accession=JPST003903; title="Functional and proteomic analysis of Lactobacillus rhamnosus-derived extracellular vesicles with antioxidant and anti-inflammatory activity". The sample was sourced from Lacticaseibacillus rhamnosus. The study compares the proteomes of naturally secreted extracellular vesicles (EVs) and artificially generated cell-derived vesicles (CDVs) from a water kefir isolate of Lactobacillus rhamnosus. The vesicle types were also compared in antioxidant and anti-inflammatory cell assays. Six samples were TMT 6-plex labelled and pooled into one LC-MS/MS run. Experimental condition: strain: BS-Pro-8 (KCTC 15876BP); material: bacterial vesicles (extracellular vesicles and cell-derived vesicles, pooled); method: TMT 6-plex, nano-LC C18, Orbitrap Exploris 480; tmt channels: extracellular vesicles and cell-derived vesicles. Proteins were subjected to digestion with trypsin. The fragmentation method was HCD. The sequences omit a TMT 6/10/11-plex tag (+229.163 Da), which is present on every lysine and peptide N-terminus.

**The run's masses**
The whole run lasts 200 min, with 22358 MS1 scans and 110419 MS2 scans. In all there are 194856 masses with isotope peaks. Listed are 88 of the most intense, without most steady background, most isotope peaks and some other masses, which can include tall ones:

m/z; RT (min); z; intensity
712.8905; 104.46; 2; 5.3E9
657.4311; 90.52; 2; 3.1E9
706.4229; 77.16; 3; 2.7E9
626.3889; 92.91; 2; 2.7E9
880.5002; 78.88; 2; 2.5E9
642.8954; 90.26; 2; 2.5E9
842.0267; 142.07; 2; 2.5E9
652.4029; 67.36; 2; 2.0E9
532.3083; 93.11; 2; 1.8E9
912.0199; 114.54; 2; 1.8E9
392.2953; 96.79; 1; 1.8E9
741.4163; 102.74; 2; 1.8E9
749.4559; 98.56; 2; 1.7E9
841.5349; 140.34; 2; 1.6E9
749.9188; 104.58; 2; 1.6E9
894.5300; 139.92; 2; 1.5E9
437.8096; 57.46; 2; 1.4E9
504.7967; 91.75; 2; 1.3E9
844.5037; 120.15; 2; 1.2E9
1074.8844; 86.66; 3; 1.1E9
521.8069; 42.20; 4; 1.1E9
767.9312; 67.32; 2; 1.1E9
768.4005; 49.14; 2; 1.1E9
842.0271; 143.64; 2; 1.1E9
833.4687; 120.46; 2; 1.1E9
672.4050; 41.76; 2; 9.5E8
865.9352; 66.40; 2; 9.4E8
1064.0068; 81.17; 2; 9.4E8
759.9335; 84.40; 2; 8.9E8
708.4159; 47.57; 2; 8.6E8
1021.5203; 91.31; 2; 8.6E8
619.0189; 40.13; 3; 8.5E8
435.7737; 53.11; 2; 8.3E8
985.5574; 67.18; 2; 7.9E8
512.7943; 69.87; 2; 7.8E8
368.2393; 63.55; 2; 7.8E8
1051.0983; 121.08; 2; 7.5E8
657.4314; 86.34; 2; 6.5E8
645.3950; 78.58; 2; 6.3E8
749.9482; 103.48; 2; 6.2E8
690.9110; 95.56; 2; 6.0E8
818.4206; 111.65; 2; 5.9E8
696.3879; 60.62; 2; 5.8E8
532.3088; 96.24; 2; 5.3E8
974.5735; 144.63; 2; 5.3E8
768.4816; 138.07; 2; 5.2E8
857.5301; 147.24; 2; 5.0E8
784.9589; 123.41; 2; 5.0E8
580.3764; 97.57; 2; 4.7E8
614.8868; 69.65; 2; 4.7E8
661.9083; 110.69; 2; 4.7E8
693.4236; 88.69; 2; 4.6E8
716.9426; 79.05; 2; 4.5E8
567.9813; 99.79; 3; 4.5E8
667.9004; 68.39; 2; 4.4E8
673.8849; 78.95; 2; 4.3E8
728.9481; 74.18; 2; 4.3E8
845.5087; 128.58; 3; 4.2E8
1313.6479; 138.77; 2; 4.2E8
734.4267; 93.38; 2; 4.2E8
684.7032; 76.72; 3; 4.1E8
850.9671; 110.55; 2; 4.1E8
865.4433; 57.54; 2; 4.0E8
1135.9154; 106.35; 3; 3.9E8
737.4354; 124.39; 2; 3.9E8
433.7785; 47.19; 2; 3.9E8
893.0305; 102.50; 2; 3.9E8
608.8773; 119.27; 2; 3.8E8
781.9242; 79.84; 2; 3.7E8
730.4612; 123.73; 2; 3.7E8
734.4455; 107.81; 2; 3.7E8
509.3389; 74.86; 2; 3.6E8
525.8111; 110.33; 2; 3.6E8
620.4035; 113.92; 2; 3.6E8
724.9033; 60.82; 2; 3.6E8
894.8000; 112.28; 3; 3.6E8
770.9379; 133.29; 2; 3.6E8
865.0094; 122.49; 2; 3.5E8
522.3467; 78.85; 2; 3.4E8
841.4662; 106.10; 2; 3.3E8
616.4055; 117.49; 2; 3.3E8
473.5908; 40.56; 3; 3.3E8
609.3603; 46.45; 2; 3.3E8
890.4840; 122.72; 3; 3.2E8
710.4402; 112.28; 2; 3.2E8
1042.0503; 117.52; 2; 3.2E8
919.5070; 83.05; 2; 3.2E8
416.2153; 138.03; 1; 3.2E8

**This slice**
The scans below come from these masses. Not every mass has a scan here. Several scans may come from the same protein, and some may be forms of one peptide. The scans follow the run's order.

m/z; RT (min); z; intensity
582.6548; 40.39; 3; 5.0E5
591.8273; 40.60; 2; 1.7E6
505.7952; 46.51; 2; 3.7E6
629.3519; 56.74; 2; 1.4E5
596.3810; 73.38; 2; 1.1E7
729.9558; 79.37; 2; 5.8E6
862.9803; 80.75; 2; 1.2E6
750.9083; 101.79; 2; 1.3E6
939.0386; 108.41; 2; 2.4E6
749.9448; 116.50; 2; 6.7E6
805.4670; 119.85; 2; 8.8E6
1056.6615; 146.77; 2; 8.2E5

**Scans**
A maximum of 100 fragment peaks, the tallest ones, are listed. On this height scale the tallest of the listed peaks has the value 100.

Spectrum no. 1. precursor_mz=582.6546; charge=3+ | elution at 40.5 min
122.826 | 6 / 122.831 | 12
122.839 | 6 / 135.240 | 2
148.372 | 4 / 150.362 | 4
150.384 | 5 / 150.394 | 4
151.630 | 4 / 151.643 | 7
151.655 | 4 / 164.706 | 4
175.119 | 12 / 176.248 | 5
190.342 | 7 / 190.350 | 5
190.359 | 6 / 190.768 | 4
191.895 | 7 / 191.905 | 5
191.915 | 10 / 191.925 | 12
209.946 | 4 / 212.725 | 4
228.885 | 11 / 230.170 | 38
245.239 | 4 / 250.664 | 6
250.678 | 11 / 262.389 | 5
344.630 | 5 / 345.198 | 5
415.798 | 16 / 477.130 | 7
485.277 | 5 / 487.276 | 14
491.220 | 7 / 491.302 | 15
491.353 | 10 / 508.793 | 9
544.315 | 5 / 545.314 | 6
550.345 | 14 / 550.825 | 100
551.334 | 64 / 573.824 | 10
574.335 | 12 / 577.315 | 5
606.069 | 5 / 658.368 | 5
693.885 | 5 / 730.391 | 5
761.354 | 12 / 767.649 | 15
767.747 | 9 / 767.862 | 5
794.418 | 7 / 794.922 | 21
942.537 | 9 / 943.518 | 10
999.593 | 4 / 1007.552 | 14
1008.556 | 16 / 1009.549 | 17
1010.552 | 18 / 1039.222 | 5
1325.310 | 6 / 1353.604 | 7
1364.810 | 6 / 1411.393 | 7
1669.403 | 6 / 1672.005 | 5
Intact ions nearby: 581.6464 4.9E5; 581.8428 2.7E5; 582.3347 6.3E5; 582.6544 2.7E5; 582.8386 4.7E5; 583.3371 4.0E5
Peptide candidates:
* QADKDAIDAANR, 45%
Source protein: Haloacid dehalogenase (BWR10_04610, A0AAX0K5W6), if the peptide is right
Explained peaks: cleaved tag 230.170; y1 175.119; b5(2+) 508.793; b8(2+) 658.368; y7 730.391; b9(2+) 693.885; b6(2+) 544.315

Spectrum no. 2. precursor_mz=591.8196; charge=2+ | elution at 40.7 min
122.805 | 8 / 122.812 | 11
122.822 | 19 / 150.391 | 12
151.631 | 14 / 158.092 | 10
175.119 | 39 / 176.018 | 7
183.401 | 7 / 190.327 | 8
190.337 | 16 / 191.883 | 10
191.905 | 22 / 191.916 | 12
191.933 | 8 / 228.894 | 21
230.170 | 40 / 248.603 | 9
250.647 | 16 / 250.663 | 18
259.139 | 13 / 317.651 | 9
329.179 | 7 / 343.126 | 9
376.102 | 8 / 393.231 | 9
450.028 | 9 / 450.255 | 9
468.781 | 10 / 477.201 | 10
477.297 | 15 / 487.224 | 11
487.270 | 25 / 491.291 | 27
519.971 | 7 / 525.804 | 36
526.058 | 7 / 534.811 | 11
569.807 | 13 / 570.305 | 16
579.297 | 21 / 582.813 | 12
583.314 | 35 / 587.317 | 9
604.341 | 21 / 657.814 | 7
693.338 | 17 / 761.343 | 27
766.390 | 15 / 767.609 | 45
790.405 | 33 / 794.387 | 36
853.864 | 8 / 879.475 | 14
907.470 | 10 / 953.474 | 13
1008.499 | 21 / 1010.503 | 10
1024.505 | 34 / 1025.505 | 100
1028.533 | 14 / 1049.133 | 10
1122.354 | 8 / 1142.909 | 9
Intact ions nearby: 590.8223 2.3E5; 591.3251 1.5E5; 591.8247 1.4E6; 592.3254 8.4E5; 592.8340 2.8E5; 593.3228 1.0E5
Peptide candidates:
* YGENTITR, 99%
Source protein: Haloacid dehalogenase (BWR10_04610, A0AAX0K5W6)
Explained peaks: cleaved tag 230.170; y1 175.119; b5 794.387; y7 790.405; y5 604.341; b3 579.297; b4 693.338; a5 766.390; a6 879.475; y2-NH3 259.139; precursor-H2O(2+) 582.813; y1-NH3 158.092; b6 907.470; b2 450.255; b1 393.231; y5-NH3 587.317; internal NTI 329.179

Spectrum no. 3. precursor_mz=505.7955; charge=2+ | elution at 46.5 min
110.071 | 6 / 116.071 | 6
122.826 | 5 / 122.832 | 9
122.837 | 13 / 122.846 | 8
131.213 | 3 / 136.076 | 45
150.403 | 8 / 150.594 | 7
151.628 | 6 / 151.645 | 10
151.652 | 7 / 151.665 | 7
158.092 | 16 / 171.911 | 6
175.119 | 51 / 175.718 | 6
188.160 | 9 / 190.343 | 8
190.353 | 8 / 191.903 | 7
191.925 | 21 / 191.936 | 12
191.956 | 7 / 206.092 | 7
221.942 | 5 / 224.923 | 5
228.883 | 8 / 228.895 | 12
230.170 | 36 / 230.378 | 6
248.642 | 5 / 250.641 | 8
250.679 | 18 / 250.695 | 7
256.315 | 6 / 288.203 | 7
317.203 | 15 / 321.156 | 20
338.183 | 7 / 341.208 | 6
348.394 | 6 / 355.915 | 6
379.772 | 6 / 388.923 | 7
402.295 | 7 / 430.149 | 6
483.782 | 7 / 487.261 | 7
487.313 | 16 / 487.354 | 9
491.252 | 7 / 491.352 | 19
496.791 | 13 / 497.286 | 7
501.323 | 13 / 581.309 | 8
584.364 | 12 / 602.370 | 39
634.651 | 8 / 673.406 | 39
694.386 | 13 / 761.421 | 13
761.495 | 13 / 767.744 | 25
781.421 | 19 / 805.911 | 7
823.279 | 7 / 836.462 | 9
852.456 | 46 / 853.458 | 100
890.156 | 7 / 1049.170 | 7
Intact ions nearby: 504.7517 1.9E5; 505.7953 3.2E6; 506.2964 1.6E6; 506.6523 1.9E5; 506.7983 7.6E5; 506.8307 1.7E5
Peptide candidates:
* SIATAYR, 99%
Source protein: Haloacid dehalogenase (BWR10_04610, A0AAX0K5W6)
Explained peaks: y1 175.119; Imm-Y 136.076; b4 602.370; b5 673.406; cleaved tag 230.170; y2-NH3 321.156; y1-NH3 158.092; b1 317.203; y6 694.386; b3 501.323; precursor-H2O(2+) 496.791; b4-H2O 584.364; b6 836.462; y5 581.309; precursor-NH3(2+) 497.286; a2 402.295; y2 338.183

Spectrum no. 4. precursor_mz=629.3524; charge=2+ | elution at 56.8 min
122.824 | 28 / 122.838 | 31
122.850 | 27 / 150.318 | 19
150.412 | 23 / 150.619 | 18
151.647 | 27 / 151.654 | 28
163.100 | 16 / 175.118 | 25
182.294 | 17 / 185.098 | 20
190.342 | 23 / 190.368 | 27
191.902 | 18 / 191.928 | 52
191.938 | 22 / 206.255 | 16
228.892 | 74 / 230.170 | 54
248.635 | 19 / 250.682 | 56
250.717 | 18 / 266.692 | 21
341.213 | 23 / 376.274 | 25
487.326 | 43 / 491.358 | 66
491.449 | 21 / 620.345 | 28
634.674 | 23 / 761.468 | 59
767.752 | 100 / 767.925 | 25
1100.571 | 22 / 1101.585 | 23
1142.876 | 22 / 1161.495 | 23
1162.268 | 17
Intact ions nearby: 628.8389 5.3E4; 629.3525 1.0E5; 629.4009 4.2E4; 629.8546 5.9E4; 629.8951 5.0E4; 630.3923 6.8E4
Peptide candidates: no reliable match

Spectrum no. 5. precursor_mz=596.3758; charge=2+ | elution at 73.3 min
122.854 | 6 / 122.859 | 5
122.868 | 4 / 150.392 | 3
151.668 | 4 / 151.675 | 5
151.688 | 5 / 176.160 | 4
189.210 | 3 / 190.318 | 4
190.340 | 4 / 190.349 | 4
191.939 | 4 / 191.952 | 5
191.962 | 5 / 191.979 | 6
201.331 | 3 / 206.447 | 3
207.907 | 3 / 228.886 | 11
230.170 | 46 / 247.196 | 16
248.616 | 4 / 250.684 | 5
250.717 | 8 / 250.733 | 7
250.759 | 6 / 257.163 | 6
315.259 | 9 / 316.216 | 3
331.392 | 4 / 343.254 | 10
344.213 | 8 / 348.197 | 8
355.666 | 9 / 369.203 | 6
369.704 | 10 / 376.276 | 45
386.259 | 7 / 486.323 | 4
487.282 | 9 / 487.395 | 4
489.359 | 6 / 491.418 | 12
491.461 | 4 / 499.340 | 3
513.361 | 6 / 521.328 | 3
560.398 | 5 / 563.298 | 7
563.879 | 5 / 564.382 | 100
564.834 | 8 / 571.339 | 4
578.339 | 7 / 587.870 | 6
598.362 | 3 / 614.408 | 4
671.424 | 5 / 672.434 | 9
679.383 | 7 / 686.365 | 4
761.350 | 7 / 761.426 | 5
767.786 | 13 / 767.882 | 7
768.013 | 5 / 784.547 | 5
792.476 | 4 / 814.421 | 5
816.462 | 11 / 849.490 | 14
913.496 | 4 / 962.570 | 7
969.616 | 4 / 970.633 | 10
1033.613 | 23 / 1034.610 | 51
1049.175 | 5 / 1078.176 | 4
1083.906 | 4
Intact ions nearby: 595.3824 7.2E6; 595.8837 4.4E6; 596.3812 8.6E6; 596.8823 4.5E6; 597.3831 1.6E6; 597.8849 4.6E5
Peptide candidates:
* IGLTSDK, 85%
Source protein: Haloacid dehalogenase (BWR10_04610, A0AAX0K5W6)
Explained peaks: cleaved tag 230.170; y1 376.276; y6 849.490; b6 816.462; b1 343.254; a1 315.259; y3 578.339; y4 679.383; b3 513.361; b4 614.408

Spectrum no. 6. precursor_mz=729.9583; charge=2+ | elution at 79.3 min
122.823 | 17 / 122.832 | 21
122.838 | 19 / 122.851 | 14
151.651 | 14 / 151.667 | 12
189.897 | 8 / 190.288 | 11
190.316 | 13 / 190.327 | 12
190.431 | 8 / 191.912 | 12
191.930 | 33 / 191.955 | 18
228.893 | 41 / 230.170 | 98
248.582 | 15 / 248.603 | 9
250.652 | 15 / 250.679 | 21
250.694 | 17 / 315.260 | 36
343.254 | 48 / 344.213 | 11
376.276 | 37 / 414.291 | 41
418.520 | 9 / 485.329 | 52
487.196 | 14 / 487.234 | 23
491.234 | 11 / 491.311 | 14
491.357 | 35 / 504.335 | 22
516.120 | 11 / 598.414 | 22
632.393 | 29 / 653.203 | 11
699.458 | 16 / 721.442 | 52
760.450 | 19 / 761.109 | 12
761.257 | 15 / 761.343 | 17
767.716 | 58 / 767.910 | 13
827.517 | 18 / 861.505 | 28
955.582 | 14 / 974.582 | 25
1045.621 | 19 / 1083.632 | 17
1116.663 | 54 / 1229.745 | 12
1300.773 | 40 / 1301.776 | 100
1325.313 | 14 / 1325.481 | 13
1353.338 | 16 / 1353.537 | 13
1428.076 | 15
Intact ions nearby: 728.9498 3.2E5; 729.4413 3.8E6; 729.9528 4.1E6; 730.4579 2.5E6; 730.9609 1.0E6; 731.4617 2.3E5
Peptide candidates:
* IAALTQQQK, 99%
Source protein: Haloacid dehalogenase (BWR10_04610, A0AAX0K5W6)
Explained peaks: cleaved tag 230.170; y8 1116.663; precursor-NH3(2+) 721.442; b3 485.329; b1 343.254; b2 414.291; y1 376.276; a1 315.260; y3 632.393; y5 861.505; y6 974.582; y2 504.335; b4 598.414; y4 760.450; y7 1045.621; b6 827.517; b8 1083.632; b5 699.458; b7 955.582

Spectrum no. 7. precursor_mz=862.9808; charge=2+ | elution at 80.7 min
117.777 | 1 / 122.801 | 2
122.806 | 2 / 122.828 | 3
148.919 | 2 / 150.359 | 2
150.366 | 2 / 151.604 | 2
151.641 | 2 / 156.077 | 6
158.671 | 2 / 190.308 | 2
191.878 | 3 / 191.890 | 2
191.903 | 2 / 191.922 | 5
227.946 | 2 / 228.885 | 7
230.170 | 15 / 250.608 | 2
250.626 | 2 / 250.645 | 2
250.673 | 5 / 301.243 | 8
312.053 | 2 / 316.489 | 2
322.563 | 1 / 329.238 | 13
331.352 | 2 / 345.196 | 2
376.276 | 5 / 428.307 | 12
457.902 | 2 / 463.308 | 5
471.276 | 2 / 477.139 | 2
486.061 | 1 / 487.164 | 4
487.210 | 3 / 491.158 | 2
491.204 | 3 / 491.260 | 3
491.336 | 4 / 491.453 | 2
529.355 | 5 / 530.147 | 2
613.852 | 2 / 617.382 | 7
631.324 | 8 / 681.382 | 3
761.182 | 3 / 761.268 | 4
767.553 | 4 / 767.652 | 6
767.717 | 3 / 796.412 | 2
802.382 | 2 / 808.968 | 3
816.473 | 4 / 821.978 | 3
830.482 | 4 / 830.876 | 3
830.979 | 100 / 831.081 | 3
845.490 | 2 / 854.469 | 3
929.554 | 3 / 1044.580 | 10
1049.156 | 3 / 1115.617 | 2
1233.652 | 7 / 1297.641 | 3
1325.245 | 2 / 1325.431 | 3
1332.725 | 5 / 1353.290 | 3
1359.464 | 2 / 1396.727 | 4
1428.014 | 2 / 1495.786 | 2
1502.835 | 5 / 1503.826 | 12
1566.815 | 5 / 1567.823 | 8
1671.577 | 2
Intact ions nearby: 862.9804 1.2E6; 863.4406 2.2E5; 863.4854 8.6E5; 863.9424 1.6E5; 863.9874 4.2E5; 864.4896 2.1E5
Peptide candidates:
* VVTGTELDAM[+15.9949]SK, 99%
Source protein: Haloacid dehalogenase (BWR10_04610, A0AAX0K5W6)
Explained peaks: precursor-CH4SO(2+) 830.979; cleaved tag 230.170; b1 329.238; b2 428.307; b8 1044.580; a1 301.243; y4-CH4SO 617.382; y10-CH4SO 1233.652; y2 463.308; y1 376.276; b3 529.355; y11-CH4SO 1332.725; b6 816.473; y11 1396.727; y4 681.382; precursor-NH3(2+) 854.469; b7 929.554; y10 1297.641; b9 1115.617; y6-CH4SO 845.490; y5 796.412

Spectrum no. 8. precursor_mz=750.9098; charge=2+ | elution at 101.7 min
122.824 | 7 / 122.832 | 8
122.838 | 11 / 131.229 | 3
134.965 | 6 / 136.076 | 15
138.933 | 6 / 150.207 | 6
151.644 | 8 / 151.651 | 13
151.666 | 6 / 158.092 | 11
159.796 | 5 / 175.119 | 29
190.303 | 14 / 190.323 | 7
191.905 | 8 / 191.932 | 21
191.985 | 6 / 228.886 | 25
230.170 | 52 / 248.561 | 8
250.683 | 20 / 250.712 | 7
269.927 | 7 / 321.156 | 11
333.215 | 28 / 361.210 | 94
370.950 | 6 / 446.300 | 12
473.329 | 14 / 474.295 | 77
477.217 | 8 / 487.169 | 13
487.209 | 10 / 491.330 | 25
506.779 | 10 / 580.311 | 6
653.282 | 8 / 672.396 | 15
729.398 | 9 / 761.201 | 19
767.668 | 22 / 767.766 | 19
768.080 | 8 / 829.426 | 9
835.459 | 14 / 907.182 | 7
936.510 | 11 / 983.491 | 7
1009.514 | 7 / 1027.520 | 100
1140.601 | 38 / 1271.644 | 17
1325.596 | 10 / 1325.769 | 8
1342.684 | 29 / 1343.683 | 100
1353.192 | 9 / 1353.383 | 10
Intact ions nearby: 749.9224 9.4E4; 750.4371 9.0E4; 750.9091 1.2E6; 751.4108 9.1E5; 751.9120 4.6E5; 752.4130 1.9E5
Peptide candidates:
* MLPTYTQVYR, 99%
Source protein: Haloacid dehalogenase (BWR10_04610, A0AAX0K5W6)
Explained peaks: y8 1027.520; b1 361.210; b2 474.295; cleaved tag 230.170; y9 1140.601; y1 175.119; a1 333.215; Imm-Y 136.076; b4 672.396; b5 835.459; a2 446.300; b6 936.510; y2-NH3 321.156; y1-NH3 158.092; y6 829.426; y8-H2O 1009.514

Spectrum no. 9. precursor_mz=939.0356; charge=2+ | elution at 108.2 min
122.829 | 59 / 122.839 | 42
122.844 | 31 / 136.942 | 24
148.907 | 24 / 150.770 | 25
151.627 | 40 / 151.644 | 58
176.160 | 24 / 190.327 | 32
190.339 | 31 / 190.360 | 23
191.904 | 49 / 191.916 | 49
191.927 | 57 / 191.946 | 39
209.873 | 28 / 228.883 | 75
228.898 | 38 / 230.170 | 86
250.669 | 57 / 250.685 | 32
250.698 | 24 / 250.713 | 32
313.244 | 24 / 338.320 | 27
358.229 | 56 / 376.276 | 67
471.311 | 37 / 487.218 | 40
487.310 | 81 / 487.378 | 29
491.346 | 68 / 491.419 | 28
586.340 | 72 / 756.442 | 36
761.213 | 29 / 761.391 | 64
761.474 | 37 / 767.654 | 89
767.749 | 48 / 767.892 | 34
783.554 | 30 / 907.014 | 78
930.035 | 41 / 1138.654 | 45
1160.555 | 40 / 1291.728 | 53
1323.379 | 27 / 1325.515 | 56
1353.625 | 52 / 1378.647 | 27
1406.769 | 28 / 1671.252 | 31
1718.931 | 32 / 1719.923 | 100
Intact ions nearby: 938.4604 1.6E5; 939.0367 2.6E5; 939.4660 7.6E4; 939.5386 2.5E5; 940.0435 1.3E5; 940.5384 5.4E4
Peptide candidates:
* QLDGLTIETAETK, 60%
Source protein: Haloacid dehalogenase (BWR10_04610, A0AAX0K5W6), if the peptide is right
Explained peaks: cleaved tag 230.170; b3 586.340; y1 376.276; b1 358.229; y10 1291.728; precursor-H2O(2+) 930.035; b2 471.311; b5 756.442; y11 1406.769

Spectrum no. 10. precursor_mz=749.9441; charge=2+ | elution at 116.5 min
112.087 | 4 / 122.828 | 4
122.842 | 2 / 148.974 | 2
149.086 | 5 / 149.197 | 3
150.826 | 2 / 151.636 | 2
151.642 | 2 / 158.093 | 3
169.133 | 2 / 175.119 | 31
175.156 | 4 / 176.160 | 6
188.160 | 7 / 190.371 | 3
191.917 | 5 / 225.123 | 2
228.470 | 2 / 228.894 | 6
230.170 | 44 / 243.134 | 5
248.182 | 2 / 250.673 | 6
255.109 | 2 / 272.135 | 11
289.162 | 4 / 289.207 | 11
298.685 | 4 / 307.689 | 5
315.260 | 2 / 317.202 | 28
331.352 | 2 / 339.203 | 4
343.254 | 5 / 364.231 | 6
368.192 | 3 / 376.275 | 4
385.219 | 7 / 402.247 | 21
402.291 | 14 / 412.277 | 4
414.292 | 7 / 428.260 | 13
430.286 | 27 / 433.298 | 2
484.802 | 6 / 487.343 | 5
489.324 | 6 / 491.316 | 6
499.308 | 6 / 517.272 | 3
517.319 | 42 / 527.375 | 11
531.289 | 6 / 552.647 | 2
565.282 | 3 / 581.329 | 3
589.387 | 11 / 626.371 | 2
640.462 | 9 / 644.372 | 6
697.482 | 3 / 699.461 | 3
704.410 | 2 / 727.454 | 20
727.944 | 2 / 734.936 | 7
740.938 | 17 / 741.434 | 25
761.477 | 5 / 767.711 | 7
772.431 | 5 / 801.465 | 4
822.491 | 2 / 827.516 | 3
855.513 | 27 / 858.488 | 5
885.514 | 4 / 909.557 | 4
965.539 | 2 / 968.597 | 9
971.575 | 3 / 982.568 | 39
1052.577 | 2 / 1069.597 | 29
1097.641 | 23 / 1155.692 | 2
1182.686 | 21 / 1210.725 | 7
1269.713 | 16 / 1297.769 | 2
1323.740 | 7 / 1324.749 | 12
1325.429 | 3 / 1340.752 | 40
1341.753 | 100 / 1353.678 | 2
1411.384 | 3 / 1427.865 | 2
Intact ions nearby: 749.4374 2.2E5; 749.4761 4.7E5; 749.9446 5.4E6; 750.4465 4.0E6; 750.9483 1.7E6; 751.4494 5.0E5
Peptide candidates:
* SLSPLQLELNR, 99%
Source protein: Haloacid dehalogenase (BWR10_04610, A0AAX0K5W6)
Explained peaks: cleaved tag 230.170; b3 517.319; y8 982.568; y1 175.119; y9 1069.597; b1 317.202; b6 855.513; b2 430.286; precursor-NH3(2+) 741.434; b8 1097.641; y3 402.247; y10 1182.686; b5 727.454; precursor-H2O(2+) 740.938; a2 402.291; y2-NH3 272.135; a1 289.207; b7 968.597; b9 1210.725; y3-NH3 385.219; a3 489.324; y5 644.372; y4 531.289; b3-H2O 499.308; y6 772.431; internal LE 243.134; internal PLQ 339.203; Imm-R-NH3 112.087; y2 289.162; b2-H2O 412.277; y7 885.514; a5 699.461; a6 827.516; y1-NH3 158.093; internal PLQLE 581.329; internal LE-H2O 225.123; y8-NH3 965.539; y9-NH3 1052.577

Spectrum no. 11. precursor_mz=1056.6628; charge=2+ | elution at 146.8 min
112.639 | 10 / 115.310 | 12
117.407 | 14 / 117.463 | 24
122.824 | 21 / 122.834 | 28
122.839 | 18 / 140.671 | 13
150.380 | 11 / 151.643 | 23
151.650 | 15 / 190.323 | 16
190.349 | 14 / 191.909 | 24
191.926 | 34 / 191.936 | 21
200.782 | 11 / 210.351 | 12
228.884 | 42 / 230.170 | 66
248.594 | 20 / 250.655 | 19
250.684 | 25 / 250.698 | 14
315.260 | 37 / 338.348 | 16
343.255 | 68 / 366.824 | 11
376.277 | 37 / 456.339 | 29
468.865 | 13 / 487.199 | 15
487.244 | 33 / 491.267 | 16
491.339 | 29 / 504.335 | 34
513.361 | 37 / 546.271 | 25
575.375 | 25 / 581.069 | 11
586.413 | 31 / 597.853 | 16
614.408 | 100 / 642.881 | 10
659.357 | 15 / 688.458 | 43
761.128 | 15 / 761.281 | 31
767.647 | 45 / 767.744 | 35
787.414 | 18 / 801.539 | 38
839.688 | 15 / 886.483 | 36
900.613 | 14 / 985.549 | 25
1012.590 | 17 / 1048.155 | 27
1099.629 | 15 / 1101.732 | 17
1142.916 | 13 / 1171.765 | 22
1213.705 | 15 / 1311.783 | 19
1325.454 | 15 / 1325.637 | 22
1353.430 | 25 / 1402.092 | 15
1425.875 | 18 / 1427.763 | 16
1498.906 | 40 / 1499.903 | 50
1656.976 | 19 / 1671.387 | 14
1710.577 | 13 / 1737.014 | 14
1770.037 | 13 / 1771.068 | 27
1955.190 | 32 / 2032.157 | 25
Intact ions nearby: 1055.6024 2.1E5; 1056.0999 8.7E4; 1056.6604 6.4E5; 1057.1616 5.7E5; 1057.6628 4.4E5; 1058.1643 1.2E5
Peptide candidates:
* ILGTPTEASLVILAQK, 99%
Source protein: Haloacid dehalogenase (BWR10_04610, A0AAX0K5W6)
Explained peaks: b4 614.408; b1 343.255; cleaved tag 230.170; y12 iso1 1499.903; y4 688.458; y12 1498.906; y5 801.539; a1 315.260; b3 513.361; y1 376.277; y2 504.335; a4 586.413; b2 456.339; precursor-NH3(2+) 1048.155; y3 575.375; y9 1171.765; b11 1311.783; y14 1656.976; b8 1012.590; b9 1099.629; y6 900.613

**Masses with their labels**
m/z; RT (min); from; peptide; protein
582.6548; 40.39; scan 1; QADKDAIDAANR (only a guess); Haloacid dehalogenase (A0AAX0K5W6), if the peptide is right
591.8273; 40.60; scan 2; YGENTITR; Haloacid dehalogenase (A0AAX0K5W6)
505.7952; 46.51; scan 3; SIATAYR; Haloacid dehalogenase (A0AAX0K5W6)
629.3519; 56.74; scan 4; no label; -
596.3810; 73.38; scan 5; IGLTSDK; Haloacid dehalogenase (A0AAX0K5W6)
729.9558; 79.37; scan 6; IAALTQQQK; Haloacid dehalogenase (A0AAX0K5W6)
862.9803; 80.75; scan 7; VVTGTELDAM[+15.9949]SK; Haloacid dehalogenase (A0AAX0K5W6)
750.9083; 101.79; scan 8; MLPTYTQVYR; Haloacid dehalogenase (A0AAX0K5W6)
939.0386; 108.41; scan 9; QLDGLTIETAETK (uncertain); Haloacid dehalogenase (A0AAX0K5W6), if the peptide is right
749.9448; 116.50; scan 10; SLSPLQLELNR; Haloacid dehalogenase (A0AAX0K5W6)
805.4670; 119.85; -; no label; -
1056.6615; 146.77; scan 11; ILGTPTEASLVILAQK; Haloacid dehalogenase (A0AAX0K5W6)

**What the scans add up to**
- Scans 2, 3, 5, 6, 7, 8, 10 and 11: 8 peptides of Haloacid dehalogenase (BWR10_04610, A0AAX0K5W6). These scans cover residues 42-49, 118-127, 225-233, 235-245, 408-423, 510-516, 588-594 and 597-608 of its 930 residues. Scans 1 and 9 may belong here too.